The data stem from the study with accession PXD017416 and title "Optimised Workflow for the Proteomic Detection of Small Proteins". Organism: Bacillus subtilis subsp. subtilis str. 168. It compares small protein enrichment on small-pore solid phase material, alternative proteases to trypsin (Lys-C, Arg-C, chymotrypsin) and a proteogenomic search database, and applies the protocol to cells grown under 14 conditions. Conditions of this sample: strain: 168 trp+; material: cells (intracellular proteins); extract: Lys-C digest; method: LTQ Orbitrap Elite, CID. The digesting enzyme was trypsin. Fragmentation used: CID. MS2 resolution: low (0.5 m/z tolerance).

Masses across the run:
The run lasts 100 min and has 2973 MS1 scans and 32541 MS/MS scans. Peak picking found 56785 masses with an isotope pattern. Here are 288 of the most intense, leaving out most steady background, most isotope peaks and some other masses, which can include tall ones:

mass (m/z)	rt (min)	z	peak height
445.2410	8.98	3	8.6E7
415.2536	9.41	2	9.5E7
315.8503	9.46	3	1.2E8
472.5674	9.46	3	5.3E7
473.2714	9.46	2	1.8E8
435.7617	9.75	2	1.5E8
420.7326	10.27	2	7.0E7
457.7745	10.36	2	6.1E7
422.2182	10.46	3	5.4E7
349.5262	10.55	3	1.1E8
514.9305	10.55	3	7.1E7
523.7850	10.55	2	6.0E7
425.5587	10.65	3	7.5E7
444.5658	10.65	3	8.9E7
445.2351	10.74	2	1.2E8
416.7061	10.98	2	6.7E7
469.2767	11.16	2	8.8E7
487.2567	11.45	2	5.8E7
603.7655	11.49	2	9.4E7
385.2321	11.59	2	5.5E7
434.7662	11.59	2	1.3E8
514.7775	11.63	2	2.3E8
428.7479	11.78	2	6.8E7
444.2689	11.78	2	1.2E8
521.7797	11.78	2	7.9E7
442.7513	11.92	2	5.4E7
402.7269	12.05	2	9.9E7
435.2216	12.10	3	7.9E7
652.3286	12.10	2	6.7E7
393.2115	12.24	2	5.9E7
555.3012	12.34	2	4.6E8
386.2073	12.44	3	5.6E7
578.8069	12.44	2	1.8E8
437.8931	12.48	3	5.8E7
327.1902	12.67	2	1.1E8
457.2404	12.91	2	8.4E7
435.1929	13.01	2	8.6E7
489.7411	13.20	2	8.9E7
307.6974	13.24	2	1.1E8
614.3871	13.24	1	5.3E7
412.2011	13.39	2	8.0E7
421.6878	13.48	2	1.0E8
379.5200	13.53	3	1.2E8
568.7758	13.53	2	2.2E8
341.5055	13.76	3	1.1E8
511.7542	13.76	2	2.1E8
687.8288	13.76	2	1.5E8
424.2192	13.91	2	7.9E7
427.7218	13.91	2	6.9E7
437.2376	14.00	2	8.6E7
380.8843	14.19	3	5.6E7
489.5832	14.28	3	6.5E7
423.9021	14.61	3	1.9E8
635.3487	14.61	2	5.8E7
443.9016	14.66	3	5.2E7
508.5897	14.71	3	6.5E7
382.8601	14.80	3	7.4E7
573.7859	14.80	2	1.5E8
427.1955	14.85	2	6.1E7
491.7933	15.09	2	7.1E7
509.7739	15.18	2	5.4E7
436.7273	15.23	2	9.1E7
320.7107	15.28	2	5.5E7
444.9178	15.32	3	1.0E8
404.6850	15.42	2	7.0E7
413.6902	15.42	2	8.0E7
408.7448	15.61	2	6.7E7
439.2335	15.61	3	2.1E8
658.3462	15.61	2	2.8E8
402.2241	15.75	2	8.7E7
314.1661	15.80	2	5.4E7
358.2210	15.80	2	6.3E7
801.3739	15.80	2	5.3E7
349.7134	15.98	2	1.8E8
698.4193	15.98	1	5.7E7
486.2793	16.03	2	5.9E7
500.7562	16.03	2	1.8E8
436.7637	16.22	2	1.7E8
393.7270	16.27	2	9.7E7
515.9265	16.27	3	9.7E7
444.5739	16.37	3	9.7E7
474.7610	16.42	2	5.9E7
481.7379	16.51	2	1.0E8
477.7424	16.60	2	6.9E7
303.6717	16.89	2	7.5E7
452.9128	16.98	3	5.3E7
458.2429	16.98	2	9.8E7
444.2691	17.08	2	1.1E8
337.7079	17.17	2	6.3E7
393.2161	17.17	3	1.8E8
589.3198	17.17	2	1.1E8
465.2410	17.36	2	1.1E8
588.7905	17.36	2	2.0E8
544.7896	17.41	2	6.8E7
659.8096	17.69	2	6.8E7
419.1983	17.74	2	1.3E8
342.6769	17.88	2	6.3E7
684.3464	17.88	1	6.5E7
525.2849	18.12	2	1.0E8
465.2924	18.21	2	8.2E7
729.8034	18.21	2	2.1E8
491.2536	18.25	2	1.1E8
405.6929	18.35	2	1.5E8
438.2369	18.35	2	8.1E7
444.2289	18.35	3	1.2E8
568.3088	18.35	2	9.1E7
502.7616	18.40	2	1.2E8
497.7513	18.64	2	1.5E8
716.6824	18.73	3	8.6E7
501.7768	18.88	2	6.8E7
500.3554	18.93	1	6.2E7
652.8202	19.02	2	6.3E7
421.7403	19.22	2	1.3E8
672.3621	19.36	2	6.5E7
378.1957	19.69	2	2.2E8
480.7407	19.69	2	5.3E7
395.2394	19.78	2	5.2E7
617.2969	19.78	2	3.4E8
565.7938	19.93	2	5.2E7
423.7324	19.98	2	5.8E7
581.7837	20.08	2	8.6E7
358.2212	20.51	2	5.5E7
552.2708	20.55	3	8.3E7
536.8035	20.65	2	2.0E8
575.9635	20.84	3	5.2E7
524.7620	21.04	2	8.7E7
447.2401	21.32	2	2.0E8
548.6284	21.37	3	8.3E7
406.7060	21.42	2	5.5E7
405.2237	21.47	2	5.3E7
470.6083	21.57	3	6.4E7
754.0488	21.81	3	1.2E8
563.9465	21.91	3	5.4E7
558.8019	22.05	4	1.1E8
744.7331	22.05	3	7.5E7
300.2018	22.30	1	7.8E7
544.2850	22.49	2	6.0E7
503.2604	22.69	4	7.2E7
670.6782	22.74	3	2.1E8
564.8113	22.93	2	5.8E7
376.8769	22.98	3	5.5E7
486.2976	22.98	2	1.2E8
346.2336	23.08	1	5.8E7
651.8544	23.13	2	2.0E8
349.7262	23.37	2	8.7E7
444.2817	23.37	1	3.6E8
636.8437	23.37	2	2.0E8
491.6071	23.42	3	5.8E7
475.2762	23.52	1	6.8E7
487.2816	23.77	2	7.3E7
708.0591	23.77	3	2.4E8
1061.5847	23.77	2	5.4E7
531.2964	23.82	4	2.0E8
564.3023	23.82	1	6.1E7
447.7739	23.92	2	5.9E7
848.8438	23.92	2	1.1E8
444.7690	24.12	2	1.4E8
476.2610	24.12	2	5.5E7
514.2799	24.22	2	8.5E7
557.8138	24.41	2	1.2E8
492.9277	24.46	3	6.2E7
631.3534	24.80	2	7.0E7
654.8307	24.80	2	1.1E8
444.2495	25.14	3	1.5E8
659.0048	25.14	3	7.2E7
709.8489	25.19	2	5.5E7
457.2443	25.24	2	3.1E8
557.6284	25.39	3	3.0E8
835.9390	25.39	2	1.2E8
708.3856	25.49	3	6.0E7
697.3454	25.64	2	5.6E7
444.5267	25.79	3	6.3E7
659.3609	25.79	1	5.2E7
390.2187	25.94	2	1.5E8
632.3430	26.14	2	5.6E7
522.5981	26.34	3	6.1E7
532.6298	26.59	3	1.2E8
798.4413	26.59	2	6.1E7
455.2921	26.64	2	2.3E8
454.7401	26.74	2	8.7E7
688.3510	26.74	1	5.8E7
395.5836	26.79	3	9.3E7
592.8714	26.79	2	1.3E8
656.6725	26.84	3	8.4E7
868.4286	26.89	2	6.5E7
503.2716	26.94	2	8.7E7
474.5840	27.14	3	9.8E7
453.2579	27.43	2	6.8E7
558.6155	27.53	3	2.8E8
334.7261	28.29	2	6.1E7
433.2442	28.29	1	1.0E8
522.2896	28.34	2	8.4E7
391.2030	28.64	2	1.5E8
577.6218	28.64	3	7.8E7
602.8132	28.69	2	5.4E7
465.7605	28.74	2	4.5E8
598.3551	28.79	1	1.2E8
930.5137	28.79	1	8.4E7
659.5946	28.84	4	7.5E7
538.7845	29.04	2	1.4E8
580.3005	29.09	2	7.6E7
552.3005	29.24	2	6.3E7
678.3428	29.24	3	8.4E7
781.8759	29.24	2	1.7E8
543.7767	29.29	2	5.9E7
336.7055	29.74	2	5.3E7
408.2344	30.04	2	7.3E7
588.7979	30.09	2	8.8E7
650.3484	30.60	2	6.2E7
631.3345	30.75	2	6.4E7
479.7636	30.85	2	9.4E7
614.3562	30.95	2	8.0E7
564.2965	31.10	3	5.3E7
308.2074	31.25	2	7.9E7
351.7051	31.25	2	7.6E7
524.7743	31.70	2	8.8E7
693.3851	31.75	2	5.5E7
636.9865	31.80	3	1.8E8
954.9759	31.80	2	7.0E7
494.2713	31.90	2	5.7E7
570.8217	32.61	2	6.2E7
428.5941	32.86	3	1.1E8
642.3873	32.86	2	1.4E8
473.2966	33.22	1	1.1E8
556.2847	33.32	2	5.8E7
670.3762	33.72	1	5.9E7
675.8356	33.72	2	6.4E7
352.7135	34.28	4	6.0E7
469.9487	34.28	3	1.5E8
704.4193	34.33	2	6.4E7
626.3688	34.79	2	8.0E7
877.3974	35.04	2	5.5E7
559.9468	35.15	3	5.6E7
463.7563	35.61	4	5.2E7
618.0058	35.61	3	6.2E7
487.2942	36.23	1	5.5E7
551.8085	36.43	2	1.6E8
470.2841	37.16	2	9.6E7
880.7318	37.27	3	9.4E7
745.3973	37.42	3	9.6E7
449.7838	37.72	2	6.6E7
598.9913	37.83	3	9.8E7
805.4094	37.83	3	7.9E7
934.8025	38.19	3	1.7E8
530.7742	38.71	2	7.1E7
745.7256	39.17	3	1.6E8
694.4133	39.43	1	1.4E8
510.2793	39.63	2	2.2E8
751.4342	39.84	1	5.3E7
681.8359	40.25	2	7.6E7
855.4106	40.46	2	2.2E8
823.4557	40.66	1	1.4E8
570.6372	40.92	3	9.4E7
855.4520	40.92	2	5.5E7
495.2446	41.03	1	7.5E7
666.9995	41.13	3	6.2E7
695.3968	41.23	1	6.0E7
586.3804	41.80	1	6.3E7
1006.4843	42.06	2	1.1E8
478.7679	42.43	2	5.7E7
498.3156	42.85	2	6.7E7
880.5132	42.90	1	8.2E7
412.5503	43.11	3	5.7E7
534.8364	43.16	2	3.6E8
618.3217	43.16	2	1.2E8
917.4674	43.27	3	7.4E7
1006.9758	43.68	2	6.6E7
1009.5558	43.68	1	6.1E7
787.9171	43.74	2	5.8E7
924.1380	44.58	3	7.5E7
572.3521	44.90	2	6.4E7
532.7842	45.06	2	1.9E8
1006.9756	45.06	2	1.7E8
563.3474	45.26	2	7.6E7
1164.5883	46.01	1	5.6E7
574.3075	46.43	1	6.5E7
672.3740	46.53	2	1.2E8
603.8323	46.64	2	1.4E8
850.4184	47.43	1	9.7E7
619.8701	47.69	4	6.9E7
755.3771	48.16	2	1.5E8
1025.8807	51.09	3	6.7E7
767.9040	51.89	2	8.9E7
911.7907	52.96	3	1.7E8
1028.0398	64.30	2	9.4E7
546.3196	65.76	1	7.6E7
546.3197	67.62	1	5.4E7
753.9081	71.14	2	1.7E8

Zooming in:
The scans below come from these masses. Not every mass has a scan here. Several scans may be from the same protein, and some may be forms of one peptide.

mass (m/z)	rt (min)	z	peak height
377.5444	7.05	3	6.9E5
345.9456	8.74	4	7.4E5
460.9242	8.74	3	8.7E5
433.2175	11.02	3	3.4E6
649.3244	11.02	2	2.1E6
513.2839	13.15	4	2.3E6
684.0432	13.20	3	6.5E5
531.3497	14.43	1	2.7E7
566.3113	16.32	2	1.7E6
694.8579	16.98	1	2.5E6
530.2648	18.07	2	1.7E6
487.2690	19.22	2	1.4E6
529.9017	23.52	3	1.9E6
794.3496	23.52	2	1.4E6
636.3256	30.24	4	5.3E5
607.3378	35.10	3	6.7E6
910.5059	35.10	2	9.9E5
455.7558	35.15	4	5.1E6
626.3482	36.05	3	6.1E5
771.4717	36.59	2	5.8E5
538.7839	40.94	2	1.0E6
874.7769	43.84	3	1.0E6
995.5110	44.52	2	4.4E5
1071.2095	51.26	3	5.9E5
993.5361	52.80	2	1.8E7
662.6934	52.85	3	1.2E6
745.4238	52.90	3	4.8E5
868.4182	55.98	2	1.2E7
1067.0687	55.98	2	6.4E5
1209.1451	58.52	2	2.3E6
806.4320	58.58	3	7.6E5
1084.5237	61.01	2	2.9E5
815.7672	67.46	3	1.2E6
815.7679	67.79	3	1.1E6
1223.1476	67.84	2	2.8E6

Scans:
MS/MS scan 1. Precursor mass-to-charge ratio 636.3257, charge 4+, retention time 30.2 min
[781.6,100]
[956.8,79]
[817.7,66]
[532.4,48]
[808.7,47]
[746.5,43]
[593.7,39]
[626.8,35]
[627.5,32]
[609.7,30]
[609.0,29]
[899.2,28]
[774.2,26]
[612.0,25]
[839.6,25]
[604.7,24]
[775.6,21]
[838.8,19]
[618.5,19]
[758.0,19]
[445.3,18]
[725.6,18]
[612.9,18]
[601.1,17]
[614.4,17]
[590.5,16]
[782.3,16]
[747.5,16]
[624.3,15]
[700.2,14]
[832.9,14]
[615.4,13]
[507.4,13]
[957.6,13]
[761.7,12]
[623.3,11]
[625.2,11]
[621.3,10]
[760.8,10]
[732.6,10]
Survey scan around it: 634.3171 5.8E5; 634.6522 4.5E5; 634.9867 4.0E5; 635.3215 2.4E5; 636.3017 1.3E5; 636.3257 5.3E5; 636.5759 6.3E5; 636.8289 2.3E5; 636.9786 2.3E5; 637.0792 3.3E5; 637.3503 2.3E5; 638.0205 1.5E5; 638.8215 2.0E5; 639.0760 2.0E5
Shortlist:
#1 SLAPHGGTLVNRVDESYDVSGIQK (prob. 0.90)
Source protein: Sulfate adenylyltransferase (sat, O34764)
Ion assignments: 445.3 (y4), 532.4 (y5), 746.5 (y7), 725.6 (y20+++), 758.0 (y21+++), 781.6 (y22+++), 774.2 (b15++), 817.7 (b16++), 899.2 (b17++), 956.8 (b18++), 614.4 (y6-NH3), 808.7 (b16-H2O++), 747.5 (y7 M+1)

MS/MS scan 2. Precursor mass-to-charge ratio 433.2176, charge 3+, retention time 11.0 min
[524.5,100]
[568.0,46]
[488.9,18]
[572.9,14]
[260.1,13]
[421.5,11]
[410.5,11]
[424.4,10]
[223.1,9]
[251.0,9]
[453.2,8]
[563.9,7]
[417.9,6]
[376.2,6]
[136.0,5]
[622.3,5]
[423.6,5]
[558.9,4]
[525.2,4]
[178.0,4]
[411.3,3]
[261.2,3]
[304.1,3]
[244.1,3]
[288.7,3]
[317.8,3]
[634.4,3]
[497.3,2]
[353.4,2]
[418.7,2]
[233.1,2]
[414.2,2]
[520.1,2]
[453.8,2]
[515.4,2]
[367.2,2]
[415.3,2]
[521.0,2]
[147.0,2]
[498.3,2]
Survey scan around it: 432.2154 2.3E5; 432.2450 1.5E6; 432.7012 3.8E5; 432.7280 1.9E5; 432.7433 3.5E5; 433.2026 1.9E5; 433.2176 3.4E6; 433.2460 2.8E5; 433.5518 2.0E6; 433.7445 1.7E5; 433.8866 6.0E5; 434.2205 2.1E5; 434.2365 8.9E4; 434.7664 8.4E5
Shortlist:
#1 YSAAAEEVRSSK (prob. 0.99)
Source protein: Uncharacterized protein YfjA (yfjA, O31558)
Ion assignments: 147.0 (y1), 417.9 (y7++), 453.2 (y8++), 488.9 (y9++), 524.5 (y10++), 568.0 (y11++), 251.0 (b2), 223.1 (a2)

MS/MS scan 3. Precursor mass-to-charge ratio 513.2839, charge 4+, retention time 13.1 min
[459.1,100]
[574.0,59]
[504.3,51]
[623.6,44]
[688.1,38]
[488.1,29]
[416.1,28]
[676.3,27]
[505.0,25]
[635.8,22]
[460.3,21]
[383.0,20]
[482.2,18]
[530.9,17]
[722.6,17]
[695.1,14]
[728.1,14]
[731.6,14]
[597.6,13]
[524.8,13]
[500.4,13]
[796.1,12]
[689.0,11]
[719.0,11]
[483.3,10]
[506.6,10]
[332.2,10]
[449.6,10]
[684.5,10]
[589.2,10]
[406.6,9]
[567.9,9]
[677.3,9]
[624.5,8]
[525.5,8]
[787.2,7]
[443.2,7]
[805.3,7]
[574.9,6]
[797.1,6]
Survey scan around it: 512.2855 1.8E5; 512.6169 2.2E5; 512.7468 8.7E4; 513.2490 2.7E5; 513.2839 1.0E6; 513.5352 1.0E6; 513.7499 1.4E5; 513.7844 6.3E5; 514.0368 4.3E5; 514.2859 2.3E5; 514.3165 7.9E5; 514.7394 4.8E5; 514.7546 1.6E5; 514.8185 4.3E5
Shortlist:
#1 NRVILSHRAVVESEQANK (prob. 0.99)
Source protein: Small ribosomal subunit protein bS1 homolog (ypfD, P38494)
Ion assignments: 332.2 (y3), 589.2 (y5), 676.3 (y6), 805.3 (y7), 684.5 (y12++), 728.1 (y13++), 623.6 (b11++), 688.1 (b12++), 459.1 (b12+++), 731.6 (b13++), 796.1 (b14++), 443.2 (y4-NH3), 722.6 (b13-H2O++), 574.0 (b10++ or b15+++), 677.3 (y6 M+1)

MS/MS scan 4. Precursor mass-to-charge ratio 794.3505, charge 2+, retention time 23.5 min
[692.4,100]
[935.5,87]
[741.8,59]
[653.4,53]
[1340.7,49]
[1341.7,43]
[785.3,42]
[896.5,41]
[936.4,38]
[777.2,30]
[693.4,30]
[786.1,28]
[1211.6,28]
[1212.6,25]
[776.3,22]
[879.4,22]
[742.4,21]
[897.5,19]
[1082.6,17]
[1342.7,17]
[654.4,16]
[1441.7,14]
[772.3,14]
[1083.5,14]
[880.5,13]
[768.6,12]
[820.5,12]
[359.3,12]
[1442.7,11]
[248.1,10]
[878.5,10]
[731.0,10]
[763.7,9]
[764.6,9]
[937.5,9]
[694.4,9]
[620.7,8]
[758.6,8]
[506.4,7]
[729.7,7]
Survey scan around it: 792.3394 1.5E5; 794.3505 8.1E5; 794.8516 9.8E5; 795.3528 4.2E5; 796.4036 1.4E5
Shortlist:
#1 ARDSFDQDFEETK (prob. 0.99)
Source protein: Uncharacterized protein YfjA (yfjA, O31558)
Ion assignments: 248.1 (y2), 506.4 (y4), 653.4 (y5), 768.6 (y6), 896.5 (y7), 692.4 (b6), 820.5 (b7), 935.5 (b8), 1082.6 (b9), 1211.6 (b10), 1340.7 (b11), 1441.7 (b12), 359.3 (y3-H2O), 878.5 (y7-H2O), 879.4 (y7-NH3), 785.3 (p-H2O++), 654.4 (y5 M+1), 693.4 (b6 M+1), 880.5 (y7-NH3 M+1), 897.5 (y7 M+1), 936.4 (b8 M+1), 1083.5 (b9 M+1), 1212.6 (b10 M+1), 1341.7 (b11 M+1), 1442.7 (b12 M+1)

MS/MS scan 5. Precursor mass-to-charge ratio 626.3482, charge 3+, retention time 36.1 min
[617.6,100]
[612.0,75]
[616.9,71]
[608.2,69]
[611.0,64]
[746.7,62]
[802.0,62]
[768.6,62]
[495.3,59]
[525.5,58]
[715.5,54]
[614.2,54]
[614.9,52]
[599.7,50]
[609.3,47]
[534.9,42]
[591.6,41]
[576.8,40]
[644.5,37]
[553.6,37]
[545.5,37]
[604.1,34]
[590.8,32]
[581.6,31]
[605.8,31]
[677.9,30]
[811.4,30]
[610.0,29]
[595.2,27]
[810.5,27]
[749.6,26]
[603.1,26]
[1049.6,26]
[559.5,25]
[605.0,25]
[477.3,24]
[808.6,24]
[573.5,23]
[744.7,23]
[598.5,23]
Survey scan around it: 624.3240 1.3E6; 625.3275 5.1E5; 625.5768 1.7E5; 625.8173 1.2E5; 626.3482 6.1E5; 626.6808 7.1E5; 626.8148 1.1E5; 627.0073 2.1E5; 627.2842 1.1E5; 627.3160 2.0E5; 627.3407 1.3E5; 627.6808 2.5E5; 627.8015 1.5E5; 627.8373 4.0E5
Shortlist:
#1 [Carbamidomethyl]-AEQHGIINELAVLERK (prob. 0.20)
#2 AE[Carbamidomethyl]QHGIINELAVLERK (prob. 0.15)
#3 something else (prob. 0.65)
The peaks do not settle the modification site.
Source protein: Uncharacterized protein YfhH (yfhH, O31576), if the peptide is right
Ion assignments (top candidate): 545.5 (y4), 644.5 (y5), 715.5 (y6), 677.9 (y12++), 746.7 (y13++), 1049.6 (b9), 525.5 (b9++), 617.6 (b11++), 810.5 (y14++ or y7-H2O)

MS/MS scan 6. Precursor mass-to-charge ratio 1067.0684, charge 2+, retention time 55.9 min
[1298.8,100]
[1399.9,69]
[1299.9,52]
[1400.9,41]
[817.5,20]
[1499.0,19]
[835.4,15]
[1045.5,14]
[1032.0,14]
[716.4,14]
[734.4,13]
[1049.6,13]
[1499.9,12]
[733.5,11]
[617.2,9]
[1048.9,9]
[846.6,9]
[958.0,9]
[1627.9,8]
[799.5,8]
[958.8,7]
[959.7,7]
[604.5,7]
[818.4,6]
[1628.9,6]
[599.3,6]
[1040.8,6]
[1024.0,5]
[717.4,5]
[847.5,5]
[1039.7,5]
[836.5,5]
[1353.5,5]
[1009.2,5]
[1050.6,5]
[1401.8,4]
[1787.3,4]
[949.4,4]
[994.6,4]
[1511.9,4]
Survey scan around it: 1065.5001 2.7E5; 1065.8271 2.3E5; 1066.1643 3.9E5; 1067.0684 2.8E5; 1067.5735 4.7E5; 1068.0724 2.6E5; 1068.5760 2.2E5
Shortlist:
#1 FAEGTEVTPELLLETGVISK (prob. 0.99)
Source protein: Large ribosomal subunit protein uL15 (rplO, P19946)
Ion assignments: 604.5 (y6), 733.5 (y7), 846.6 (y8), 1298.8 (y12), 1399.9 (y13), 1499.0 (y14), 1627.9 (y15), 958.0 (y18++), 734.4 (b7), 835.4 (b8), 617.2 (b6-H2O), 817.5 (b8-H2O), 1511.9 (b14-H2O), 716.4 (b7-H2O or y7-NH3), 836.5 (b8 M+1), 847.5 (y8 M+1), 1299.9 (y12 M+1), 1499.9 (y14 M+1), 1628.9 (y15 M+1)

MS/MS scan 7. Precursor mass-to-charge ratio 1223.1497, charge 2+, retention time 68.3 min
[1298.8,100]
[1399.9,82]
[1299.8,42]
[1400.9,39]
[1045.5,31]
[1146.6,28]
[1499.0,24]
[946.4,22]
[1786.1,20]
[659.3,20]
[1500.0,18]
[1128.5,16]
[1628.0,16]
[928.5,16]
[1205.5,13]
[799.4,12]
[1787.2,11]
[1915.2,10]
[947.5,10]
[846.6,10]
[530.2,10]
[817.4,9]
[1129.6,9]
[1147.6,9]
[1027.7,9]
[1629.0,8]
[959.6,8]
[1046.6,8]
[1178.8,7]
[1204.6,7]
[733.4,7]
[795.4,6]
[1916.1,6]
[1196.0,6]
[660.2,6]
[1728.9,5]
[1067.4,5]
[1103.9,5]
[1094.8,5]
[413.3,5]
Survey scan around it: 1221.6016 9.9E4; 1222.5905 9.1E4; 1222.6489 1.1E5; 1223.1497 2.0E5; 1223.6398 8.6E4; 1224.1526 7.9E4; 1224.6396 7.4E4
Against scan 6, the neutral mass is about 312.16 Da heavier. Shared peaks include that scan's y7, y8, y12, y13, y14 and y15. Shifted by that mass: scan 6's b7 to 1046.6 (b10 here).
Shortlist:
#1 [Formyl]-LNGFAEGTEVTPELLLETGVISK (prob. 0.75)
#2 something else (prob. 0.25)
Source protein: Large ribosomal subunit protein uL15 (rplO, P19946), if the peptide is right
Ion assignments: 733.4 (y7), 846.6 (y8), 959.6 (y9), 1298.8 (y12), 1399.9 (y13), 1499.0 (y14), 1628.0 (y15), 1728.9 (y16), 1786.1 (y17), 1915.2 (y18), 1067.4 (y20++), 947.5 (b9), 1046.6 (b10), 1299.8 (y12 M+1), 1400.9 (y13 M+1), 1500.0 (y14 M+1), 1629.0 (y15 M+1), 1787.2 (y17 M+1), 1916.1 (y18 M+1)

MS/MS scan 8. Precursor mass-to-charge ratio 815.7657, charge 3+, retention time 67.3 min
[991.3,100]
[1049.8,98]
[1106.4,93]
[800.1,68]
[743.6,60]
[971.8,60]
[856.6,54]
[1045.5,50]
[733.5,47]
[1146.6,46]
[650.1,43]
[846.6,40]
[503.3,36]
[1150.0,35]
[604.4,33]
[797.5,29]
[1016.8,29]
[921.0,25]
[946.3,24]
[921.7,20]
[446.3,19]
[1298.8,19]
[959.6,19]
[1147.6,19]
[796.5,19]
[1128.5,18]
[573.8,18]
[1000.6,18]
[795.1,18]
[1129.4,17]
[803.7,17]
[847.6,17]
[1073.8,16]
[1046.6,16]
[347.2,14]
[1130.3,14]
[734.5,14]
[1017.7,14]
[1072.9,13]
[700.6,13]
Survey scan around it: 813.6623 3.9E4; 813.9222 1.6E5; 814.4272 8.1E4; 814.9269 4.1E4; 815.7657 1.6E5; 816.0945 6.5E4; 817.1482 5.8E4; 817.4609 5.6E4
Shortlist:
#1 [Formyl]-LNGFAEGTEVTPELLLETGVISK (prob. 0.15)
#2 LNGFAEGT[Formyl]EVTPELLLETGVISK (prob. 0.15)
#3 something else (prob. 0.70)
The peaks do not settle the modification site.
Source protein: Large ribosomal subunit protein uL15 (rplO, P19946), if the peptide is right
Ion assignments (top candidate): 347.2 (y3), 446.3 (y4), 503.3 (y5), 604.4 (y6), 733.5 (y7), 846.6 (y8), 959.6 (y9), 1298.8 (y12), 650.1 (y12++), 700.6 (y13++), 921.7 (b17++), 971.8 (b18++), 1000.6 (b19++), 1049.8 (b20++), 1106.4 (b21++), 1150.0 (b22++), 734.5 (y7 M+1), 847.6 (y8 M+1)

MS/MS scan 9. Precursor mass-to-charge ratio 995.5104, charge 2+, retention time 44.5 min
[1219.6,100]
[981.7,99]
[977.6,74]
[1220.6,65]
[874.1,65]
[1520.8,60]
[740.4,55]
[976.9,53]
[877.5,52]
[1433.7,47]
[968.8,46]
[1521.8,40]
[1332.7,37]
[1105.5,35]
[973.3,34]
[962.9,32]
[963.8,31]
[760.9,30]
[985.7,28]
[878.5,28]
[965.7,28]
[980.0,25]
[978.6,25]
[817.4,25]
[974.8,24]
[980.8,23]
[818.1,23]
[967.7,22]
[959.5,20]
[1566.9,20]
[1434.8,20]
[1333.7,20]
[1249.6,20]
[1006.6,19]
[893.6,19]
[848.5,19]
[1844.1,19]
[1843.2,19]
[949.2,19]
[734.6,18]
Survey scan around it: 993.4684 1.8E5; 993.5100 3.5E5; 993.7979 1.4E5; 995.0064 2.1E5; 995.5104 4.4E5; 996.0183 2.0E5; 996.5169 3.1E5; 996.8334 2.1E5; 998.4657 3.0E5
Shortlist: no confident match

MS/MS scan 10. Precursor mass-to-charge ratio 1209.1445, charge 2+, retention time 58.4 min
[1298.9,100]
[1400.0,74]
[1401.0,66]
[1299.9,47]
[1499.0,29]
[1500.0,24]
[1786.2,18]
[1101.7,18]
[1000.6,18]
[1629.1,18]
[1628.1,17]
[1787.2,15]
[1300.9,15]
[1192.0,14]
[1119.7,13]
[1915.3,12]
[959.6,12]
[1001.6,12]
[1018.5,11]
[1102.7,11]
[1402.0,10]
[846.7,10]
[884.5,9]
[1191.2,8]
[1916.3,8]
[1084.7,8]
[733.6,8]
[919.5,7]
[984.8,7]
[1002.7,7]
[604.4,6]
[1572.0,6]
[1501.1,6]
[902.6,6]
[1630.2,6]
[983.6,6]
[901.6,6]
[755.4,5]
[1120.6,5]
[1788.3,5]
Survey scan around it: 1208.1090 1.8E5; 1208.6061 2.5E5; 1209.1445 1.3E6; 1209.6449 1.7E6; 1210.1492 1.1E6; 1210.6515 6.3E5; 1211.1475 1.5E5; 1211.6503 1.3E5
Relative to scan 6, this peptide measures about 284.15 Da heavier. Shared peaks include that scan's y7, y8, y12, y13, y14 and y15. Shifted by that mass: scan 6's b7 to 1018.5 (b10 here), b8 to 1119.7 (b11 here).
Shortlist:
#1 LNGFAEGTEVTPELLLETGVISK (prob. 0.90)
Source protein: Large ribosomal subunit protein uL15 (rplO, P19946)
Ion assignments: 733.6 (y7), 846.7 (y8), 959.6 (y9), 1298.9 (y12), 1400.0 (y13), 1499.0 (y14), 1628.1 (y15), 1786.2 (y17), 919.5 (b9), 1018.5 (b10), 1119.7 (b11), 1572.0 (b15), 984.8 (y19-H2O++), 901.6 (b9-H2O), 902.6 (b9-NH3), 1000.6 (b10-H2O), 1101.7 (b11-H2O), 1915.3 (y18 or b18), 1120.6 (b11 M+1), 1299.9 (y12 M+1), 1401.0 (y13 M+1), 1500.0 (y14 M+1), 1629.1 (y15 M+1), 1787.2 (y17 M+1)

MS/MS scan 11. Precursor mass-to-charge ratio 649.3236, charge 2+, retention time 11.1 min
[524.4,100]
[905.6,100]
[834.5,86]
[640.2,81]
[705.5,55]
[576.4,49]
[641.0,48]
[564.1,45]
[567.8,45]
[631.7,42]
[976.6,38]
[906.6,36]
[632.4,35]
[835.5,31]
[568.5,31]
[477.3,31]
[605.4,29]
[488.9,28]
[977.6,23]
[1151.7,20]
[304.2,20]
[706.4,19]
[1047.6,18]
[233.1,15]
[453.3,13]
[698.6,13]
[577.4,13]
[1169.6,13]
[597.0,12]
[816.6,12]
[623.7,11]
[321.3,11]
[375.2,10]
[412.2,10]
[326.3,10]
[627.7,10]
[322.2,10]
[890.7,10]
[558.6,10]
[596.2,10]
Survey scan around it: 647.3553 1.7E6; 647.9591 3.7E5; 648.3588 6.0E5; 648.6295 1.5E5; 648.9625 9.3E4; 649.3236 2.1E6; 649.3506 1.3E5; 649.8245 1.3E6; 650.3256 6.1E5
The same neutral mass as scan 2, at another charge and at about the same time. The peaks in common include scan 2's y8++, y9++, y10++ and y11++.
Shortlist:
#1 YSAAAEEVRSSK (prob. 0.99)
Source protein: Uncharacterized protein YfjA (yfjA, O31558)
Ion assignments: 321.3 (y3), 477.3 (y4), 576.4 (y5), 705.5 (y6), 834.5 (y7), 905.6 (y8), 453.3 (y8++), 976.6 (y9), 488.9 (y9++), 1047.6 (y10), 524.4 (y10++), 567.8 (y11++), 322.2 (b3), 977.6 (b9), 1151.7 (b11), 233.1 (b2-H2O), 375.2 (b4-H2O), 304.2 (b3-H2O or y3-NH3), 640.2 (p-H2O++), 577.4 (y5 M+1), 706.4 (y6 M+1), 835.5 (y7 M+1), 906.6 (y8 M+1)

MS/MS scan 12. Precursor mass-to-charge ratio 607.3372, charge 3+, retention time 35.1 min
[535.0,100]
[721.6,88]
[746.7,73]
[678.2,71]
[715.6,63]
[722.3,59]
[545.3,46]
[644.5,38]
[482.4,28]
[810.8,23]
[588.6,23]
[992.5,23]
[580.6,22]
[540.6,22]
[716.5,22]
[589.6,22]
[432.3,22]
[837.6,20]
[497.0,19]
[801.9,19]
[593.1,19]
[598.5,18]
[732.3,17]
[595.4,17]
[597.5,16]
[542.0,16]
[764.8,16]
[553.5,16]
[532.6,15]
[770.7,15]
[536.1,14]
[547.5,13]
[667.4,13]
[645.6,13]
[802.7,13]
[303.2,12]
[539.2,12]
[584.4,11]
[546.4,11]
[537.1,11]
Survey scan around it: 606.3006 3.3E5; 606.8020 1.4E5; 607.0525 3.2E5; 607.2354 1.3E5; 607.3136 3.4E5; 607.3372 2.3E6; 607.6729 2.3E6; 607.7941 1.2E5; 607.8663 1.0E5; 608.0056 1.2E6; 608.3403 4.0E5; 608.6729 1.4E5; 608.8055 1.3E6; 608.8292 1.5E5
Shortlist:
#1 AEQHGIINELAVLERK (prob. 0.99)
Source protein: Uncharacterized protein YfhH (yfhH, O31576)
Ion assignments: 303.2 (y2), 432.3 (y3), 545.3 (y4), 644.5 (y5), 715.6 (y6), 593.1 (y10++), 678.2 (y12++), 746.7 (y13++), 810.8 (y14++), 992.5 (b9), 497.0 (b9++), 553.5 (b10++), 837.6 (b15++), 546.4 (y4 M+1), 645.6 (y5 M+1), 716.5 (y6 M+1)

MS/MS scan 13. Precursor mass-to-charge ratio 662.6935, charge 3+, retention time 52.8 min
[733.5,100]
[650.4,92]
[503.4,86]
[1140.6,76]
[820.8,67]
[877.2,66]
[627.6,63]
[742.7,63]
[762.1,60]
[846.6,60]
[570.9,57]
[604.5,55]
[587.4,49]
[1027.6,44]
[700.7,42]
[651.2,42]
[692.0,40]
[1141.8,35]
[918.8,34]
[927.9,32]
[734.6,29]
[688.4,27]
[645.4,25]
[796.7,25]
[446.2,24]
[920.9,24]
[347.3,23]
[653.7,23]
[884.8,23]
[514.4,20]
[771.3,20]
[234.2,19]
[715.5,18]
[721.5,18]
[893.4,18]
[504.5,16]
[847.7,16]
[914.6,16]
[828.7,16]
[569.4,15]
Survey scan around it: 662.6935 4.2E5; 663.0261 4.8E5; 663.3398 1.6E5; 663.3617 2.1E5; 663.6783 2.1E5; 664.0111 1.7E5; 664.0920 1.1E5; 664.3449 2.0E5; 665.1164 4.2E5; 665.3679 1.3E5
Against scan 6, the neutral mass is about 147.06 Da lighter. Recurring here: that scan's y6, y7 and y8. Moved by the same mass: that scan's b7 to 587.4 (b6 here), b8 to 688.4 (b7 here).
Shortlist:
#1 AEGTEVTPELLLETGVISK (prob. 0.99)
Source protein: Large ribosomal subunit protein uL15 (rplO, P19946)
Ion assignments: 234.2 (y2), 347.3 (y3), 503.4 (y5), 604.5 (y6), 733.5 (y7), 846.6 (y8), 700.7 (y13++), 893.4 (y17++), 587.4 (b6), 688.4 (b7), 914.6 (b9), 1027.6 (b10), 514.4 (b10++), 1140.6 (b11), 570.9 (b11++), 627.6 (b12++), 692.0 (b13++), 742.7 (b14++), 771.3 (b15++), 820.8 (b16++), 877.2 (b17++), 920.9 (b18++), 715.5 (y7-H2O), 828.7 (y8-H2O), 884.8 (y17-H2O++), 569.4 (b6-H2O), 762.1 (b15-H2O++), 504.5 (y5 M+1), 734.6 (y7 M+1), 847.7 (y8 M+1), 1141.8 (b11 M+1)

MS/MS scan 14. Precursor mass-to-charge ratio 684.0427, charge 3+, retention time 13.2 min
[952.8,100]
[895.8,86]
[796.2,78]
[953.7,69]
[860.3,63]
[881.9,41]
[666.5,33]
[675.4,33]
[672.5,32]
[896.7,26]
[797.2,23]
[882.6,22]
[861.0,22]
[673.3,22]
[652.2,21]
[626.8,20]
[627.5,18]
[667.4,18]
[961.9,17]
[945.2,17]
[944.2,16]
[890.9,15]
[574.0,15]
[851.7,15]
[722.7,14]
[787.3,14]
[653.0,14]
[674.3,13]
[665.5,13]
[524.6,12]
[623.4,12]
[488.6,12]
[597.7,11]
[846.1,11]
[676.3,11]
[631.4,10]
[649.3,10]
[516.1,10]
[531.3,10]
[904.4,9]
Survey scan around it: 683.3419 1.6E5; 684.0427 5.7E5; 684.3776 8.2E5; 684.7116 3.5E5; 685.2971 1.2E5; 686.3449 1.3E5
Shortlist:
#1 NRVILSHRAVVESEQANK (prob. 0.99)
Source protein: Small ribosomal subunit protein bS1 homolog (ypfD, P38494)
Ion assignments: 904.4 (y8), 890.9 (y16++), 524.6 (b9++), 623.4 (b11++), 796.2 (b14++), 860.3 (b15++), 895.8 (b16++), 952.8 (b17++), 574.0 (b10++ or b15+++)

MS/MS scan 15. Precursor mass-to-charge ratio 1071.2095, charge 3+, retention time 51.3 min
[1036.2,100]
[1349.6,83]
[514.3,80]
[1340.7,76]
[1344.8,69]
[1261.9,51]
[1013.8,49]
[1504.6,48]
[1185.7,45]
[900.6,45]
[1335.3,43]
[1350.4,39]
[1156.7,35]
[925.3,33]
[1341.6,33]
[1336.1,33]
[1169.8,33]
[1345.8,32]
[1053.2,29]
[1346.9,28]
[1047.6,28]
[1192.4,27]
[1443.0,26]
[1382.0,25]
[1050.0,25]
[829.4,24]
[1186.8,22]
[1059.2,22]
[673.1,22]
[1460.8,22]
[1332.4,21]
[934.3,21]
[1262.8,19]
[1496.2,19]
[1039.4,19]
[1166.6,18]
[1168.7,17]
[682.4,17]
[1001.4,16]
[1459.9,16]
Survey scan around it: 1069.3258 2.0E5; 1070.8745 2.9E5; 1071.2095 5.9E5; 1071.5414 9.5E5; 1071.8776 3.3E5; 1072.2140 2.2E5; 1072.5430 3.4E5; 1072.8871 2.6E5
Shortlist:
#1 Q[Deamidated]VVPVHYNTFPVIEQDPEAFADSLPGGVGK (prob. 0.55)
#2 QVVPVHYN[Deamidated]TFPVIEQDPEAFADSLPGGVGK (prob. 0.20)
#3 QVVPVHYNTFPVIEQ[Deamidated]DPEAFADSLPGGVGK (prob. 0.05)
#4 something else (prob. 0.20)
The peaks do not settle the modification site.
Source protein: UPF0173 metal-dependent hydrolase YtkL (ytkL, Q795U4), if the peptide is right
Ion assignments (top candidate): 514.3 (y6), 829.4 (y9), 900.6 (y10), 1344.8 (y14), 673.1 (y14++), 1459.9 (y15), 1013.8 (y20++), 1443.0 (y27++), 1039.4 (b9), 934.3 (b16++), 1156.7 (b20++), 1192.4 (b21++), 1349.6 (b24++), 1504.6 (b28++), 1168.7 (b10-H2O), 1047.6 (y11 or b18++), 1345.8 (y14 M+1)

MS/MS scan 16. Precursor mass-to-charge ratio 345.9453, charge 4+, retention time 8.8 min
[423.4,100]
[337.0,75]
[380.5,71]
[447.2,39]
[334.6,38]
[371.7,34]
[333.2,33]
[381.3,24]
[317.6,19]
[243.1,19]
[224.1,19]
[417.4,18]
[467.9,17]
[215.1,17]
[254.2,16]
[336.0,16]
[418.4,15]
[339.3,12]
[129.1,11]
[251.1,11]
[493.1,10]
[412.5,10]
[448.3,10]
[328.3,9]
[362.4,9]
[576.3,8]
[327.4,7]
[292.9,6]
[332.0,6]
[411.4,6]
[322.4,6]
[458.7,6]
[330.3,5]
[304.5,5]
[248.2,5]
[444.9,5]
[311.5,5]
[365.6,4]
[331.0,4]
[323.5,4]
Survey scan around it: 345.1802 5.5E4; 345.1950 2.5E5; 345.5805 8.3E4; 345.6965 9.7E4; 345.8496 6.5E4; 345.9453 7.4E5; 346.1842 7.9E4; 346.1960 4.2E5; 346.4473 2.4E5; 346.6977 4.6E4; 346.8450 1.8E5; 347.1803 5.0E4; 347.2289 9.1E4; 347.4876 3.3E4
Shortlist:
#1 LHELKPSEGSRK (prob. 0.99)
Source protein: Large ribosomal subunit protein uL15 (rplO, P19946)
Ion assignments: 447.2 (y4), 224.1 (y4++), 576.3 (y5), 380.5 (y7++), 444.9 (y8++), 334.6 (y9+++), 423.4 (y11+++), 251.1 (b2), 493.1 (b4), 467.9 (b8++), 412.5 (b11+++), 129.1 (y1-H2O), 458.7 (b8-H2O++), 448.3 (y4 M+1)

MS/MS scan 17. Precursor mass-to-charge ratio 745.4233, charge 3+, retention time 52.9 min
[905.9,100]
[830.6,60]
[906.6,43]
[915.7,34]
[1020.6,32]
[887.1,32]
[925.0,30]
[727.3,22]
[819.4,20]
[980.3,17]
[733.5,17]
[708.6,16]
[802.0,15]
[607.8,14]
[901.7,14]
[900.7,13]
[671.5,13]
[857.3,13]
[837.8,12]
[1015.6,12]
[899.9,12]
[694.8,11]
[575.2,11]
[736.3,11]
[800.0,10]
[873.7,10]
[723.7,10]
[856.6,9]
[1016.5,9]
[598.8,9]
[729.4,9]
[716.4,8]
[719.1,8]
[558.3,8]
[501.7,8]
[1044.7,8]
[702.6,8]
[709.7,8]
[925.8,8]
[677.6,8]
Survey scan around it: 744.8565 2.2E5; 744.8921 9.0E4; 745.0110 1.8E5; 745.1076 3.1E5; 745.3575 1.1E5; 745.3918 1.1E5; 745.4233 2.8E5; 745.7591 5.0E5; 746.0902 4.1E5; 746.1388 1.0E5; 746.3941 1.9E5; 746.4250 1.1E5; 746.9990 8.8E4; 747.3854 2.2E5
Shortlist:
#1 GFAEGLGITRIVNSPTFTIIK (prob. 0.99)
Source protein: tRNA threonylcarbamoyladenosine biosynthesis protein TsaE (tsaE, O05515)
Ion assignments: 819.4 (y7), 1020.6 (y9), 694.8 (y12++), 802.0 (y14++), 830.6 (y15++), 887.1 (y16++), 915.7 (y17++), 980.3 (y18++), 1015.6 (y19++), 677.6 (y19+++), 575.2 (b6), 501.7 (b10++), 708.6 (b14++), 1044.7 (b20++), 727.3 (b8-H2O), 607.8 (b12++ or y11-H2O++)

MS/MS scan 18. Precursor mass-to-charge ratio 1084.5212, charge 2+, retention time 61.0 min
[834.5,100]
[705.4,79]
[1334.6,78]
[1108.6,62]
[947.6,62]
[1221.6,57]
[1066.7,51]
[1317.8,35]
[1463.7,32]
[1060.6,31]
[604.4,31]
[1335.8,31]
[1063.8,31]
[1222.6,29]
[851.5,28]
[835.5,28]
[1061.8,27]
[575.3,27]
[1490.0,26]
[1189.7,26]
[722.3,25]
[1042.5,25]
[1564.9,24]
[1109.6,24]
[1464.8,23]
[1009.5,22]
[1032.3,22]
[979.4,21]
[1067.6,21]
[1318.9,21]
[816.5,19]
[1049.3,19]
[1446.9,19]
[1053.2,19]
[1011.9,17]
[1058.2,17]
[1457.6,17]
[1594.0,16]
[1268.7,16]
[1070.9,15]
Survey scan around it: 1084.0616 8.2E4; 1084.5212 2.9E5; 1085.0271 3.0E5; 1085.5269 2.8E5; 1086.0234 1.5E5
Shortlist:
#1 [Delta:H(2)C(2)]-AAYDQFEQELLETSQELK (prob. 0.85)
#2 something else (prob. 0.15)
Source protein: Uncharacterized protein YfjA (yfjA, O31558)
Ion assignments: 604.4 (y5), 705.4 (y6), 834.5 (y7), 947.6 (y8), 1060.6 (y9), 1189.7 (y10), 1317.8 (y11), 1446.9 (y12), 1594.0 (y13), 575.3 (b5), 722.3 (b6), 851.5 (b7), 979.4 (b8), 1108.6 (b9), 1221.6 (b10), 1334.6 (b11), 1463.7 (b12), 816.5 (y7-H2O), 835.5 (y7 M+1), 1109.6 (b9 M+1), 1222.6 (b10 M+1), 1318.9 (y11 M+1), 1335.8 (b11 M+1), 1464.8 (b12 M+1)

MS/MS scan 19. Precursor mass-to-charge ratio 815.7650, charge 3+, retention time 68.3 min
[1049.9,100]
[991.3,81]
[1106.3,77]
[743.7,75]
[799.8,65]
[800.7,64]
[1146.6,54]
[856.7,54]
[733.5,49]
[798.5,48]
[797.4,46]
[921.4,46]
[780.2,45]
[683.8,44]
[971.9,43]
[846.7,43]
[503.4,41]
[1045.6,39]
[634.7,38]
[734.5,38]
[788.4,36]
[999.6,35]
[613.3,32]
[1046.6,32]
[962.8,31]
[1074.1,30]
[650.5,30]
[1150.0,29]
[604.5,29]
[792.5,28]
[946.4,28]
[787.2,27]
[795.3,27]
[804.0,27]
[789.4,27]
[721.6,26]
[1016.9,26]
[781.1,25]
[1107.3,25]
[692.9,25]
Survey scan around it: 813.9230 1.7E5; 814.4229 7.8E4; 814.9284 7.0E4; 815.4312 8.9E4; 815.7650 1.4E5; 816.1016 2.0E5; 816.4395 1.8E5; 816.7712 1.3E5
Shortlist:
#1 [Formyl]-LNGFAEGTEVTPELLLETGVISK (prob. 0.30)
#2 LNGFAEGT[Formyl]EVTPELLLETGVISK (prob. 0.05)
#3 something else (prob. 0.65)
The peaks do not settle the modification site.
Source protein: Large ribosomal subunit protein uL15 (rplO, P19946), if the peptide is right
Ion assignments (top candidate): 503.4 (y5), 604.5 (y6), 733.5 (y7), 846.7 (y8), 921.4 (b17++), 971.9 (b18++), 1049.9 (b20++), 1150.0 (b22++)

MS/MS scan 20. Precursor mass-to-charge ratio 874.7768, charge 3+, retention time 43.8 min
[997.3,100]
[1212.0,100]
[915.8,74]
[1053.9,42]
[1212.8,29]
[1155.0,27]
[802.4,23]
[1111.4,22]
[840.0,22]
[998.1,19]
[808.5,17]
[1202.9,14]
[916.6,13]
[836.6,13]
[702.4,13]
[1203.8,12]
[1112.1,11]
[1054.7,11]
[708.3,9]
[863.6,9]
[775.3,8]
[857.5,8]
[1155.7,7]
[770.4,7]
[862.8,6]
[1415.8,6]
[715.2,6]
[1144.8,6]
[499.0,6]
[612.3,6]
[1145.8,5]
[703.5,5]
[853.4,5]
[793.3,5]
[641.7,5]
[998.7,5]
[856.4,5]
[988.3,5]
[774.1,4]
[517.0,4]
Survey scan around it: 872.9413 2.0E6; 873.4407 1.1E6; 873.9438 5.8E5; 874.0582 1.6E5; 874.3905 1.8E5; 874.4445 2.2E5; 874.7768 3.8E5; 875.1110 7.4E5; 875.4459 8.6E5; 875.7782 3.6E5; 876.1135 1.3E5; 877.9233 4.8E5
Shortlist:
#1 SINSDLYSANEFIQRNPVQLGEK (prob. 0.99)
Source protein: Fructosamine deglycase FrlB (frlB, O32157)
Ion assignments: 641.7 (y11++), 715.2 (y12++), 836.6 (y14++), 915.8 (y16++), 997.3 (y17++), 1053.9 (y18++), 1111.4 (y19++), 1155.0 (y20++), 1212.0 (y21++), 808.5 (y21+++), 517.0 (b5), 793.3 (b7), 840.0 (y22-H2O+++), 612.3 (b6-H2O), 775.3 (b7-H2O), 1202.9 (y21-H2O++ or y21-NH3++)

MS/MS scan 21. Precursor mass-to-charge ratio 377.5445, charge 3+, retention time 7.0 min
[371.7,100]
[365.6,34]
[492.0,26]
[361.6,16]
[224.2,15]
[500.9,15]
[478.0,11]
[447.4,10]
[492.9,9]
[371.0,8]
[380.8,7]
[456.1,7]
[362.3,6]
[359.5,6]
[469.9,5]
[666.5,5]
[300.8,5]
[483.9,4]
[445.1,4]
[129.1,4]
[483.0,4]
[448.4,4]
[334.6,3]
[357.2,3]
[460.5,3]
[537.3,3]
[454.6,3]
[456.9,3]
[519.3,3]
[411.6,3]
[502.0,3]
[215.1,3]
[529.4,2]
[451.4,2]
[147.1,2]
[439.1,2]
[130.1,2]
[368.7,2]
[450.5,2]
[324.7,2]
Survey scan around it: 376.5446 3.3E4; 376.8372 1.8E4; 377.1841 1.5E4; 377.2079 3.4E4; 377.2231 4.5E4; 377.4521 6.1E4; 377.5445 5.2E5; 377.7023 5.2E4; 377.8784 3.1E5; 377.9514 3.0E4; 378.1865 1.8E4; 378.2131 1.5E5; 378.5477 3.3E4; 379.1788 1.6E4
Against scan 16, this peptide measures about 250.14 Da lighter. Recurring here: that scan's y4, y4++, y7++ and y8++.
Shortlist:
#1 ELKPSEGSRK (prob. 0.95)
Source protein: Large ribosomal subunit protein uL15 (rplO, P19946)
Ion assignments: 147.1 (y1), 447.4 (y4), 224.2 (y4++), 380.8 (y7++), 445.1 (y8++), 450.5 (b4-H2O), 451.4 (b4-NH3), 448.4 (y4 M+1)

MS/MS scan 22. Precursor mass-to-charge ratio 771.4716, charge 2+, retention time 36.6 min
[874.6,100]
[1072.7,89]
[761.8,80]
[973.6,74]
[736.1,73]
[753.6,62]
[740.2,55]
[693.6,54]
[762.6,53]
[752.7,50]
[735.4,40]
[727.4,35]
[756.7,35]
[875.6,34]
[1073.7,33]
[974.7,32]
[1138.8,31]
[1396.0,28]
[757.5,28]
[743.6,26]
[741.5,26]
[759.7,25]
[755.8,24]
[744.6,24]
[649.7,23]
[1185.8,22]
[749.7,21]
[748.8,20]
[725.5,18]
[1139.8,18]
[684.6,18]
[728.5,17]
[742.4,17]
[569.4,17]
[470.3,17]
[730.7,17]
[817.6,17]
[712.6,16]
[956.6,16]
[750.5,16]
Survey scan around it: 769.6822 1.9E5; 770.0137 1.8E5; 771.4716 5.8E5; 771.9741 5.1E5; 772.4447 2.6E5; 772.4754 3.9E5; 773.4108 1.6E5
Shortlist:
#1 GVSLIVVGSRGISGLK (prob. 0.99)
Source protein: Universal stress protein YxiE (yxiE, P42297)
Ion assignments: 730.7 (y7), 817.6 (y8), 874.6 (y9), 973.6 (y10), 1072.7 (y11), 1185.8 (y12), 693.6 (y14++), 470.3 (b5), 569.4 (b6), 725.5 (b8), 1138.8 (b12), 1396.0 (b15), 712.6 (y7-H2O), 956.6 (y10-NH3), 684.6 (y14-H2O++), 875.6 (y9 M+1), 974.7 (y10 M+1), 1073.7 (y11 M+1), 1139.8 (b12 M+1)

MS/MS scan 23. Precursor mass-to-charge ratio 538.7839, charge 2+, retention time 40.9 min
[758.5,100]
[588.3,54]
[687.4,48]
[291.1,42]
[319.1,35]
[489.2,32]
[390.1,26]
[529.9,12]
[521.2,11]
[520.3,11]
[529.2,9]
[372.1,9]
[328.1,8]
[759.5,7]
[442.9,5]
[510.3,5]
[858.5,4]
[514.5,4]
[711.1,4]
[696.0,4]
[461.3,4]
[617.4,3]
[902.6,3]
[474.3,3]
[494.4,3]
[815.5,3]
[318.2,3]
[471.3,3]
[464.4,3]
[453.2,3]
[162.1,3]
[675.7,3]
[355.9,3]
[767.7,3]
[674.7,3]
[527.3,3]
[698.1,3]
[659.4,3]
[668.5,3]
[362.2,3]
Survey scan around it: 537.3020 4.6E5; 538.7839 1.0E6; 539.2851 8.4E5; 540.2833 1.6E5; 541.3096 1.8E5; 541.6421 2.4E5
Shortlist:
#1 [Delta:H(2)C(2)]-EYAVVNLDK (prob. 0.80)
#2 something else (prob. 0.20)
Source protein: Large ribosomal subunit protein uL15 (rplO, P19946), if the peptide is right
Ion assignments: 489.2 (y4), 588.3 (y5), 687.4 (y6), 758.5 (y7), 319.1 (b2), 390.1 (b3), 815.5 (b7), 372.1 (b3-H2O), 291.1 (a2), 362.2 (a3), 529.9 (p-H2O++), 759.5 (y7 M+1)

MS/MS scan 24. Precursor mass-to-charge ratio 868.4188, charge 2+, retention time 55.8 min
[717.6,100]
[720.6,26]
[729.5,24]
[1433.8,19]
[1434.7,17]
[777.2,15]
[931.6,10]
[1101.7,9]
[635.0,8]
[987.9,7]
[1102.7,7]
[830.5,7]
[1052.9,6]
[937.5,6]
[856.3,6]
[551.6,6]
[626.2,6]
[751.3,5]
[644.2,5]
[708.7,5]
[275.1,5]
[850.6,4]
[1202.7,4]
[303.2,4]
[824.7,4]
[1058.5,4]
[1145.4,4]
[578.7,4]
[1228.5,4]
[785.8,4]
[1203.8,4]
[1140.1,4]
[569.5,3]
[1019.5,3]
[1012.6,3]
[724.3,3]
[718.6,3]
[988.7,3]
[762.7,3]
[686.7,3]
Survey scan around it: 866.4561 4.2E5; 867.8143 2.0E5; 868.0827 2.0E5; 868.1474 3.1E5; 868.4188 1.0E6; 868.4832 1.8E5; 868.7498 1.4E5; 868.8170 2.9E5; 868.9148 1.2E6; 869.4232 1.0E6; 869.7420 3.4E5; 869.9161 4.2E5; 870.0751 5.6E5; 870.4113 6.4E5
Shortlist: unknown

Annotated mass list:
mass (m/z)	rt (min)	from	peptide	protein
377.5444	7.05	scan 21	ELKPSEGSRK	rplO
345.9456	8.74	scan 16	LHELKPSEGSRK	rplO
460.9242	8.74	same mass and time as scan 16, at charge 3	LHELKPSEGSRK	rplO
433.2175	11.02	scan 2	YSAAAEEVRSSK	yfjA
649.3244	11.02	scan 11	YSAAAEEVRSSK	yfjA
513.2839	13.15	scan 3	NRVILSHRAVVESEQANK	ypfD
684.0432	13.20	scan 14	NRVILSHRAVVESEQANK	ypfD
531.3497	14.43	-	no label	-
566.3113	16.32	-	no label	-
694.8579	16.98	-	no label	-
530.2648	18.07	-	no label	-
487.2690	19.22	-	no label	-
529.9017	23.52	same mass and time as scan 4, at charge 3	ARDSFDQDFEETK	yfjA
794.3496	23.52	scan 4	ARDSFDQDFEETK	yfjA
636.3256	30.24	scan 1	SLAPHGGTLVNRVDESYDVSGIQK	sat
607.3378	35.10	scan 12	AEQHGIINELAVLERK	yfhH
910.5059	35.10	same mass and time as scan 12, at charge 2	AEQHGIINELAVLERK	yfhH
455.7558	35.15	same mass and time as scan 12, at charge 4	AEQHGIINELAVLERK	yfhH
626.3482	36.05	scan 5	[Carbamidomethyl]-AEQHGIINELAVLERK (only a guess)	yfhH, if the peptide is right
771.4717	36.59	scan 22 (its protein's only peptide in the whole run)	GVSLIVVGSRGISGLK	yxiE (rests on one peptide)
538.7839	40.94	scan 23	[Delta:H(2)C(2)]-EYAVVNLDK (uncertain)	rplO, if the peptide is right
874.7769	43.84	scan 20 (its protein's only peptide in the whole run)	SINSDLYSANEFIQRNPVQLGEK	frlB (rests on one peptide)
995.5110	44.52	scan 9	no label	-
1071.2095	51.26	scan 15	Q[Deamidated]VVPVHYNTFPVIEQDPEAFADSLPGGVGK (uncertain)	ytkL, if the peptide is right
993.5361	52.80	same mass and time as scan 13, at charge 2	AEGTEVTPELLLETGVISK	rplO
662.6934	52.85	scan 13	AEGTEVTPELLLETGVISK	rplO
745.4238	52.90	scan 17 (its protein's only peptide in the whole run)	GFAEGLGITRIVNSPTFTIIK	tsaE (rests on one peptide)
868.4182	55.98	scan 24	no label	-
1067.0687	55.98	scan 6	FAEGTEVTPELLLETGVISK	rplO
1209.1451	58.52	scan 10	LNGFAEGTEVTPELLLETGVISK	rplO
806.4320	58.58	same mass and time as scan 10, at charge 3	LNGFAEGTEVTPELLLETGVISK	rplO
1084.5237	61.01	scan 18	[Delta:H(2)C(2)]-AAYDQFEQELLETSQELK	yfjA
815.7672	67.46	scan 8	[Formyl]-LNGFAEGTEVTPELLLETGVISK (only a guess)	rplO, if the peptide is right
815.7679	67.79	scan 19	[Formyl]-LNGFAEGTEVTPELLLETGVISK (only a guess)	rplO, if the peptide is right
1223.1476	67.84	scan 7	[Formyl]-LNGFAEGTEVTPELLLETGVISK (uncertain)	rplO, if the peptide is right

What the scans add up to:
- Scans 2, 4, 11 and 18: 3 peptides of Uncharacterized protein YfjA (yfjA, O31558). These scans cover residues 13-24 and 42-72 of its 104 residues.
- Scans 6, 10, 13, 16 and 21: 5 peptides of Large ribosomal subunit protein uL15 (rplO, P19946). These scans cover residues 3-14 and 82-104 of its 146 residues. Scans 7, 8, 19 and 23 may belong here too.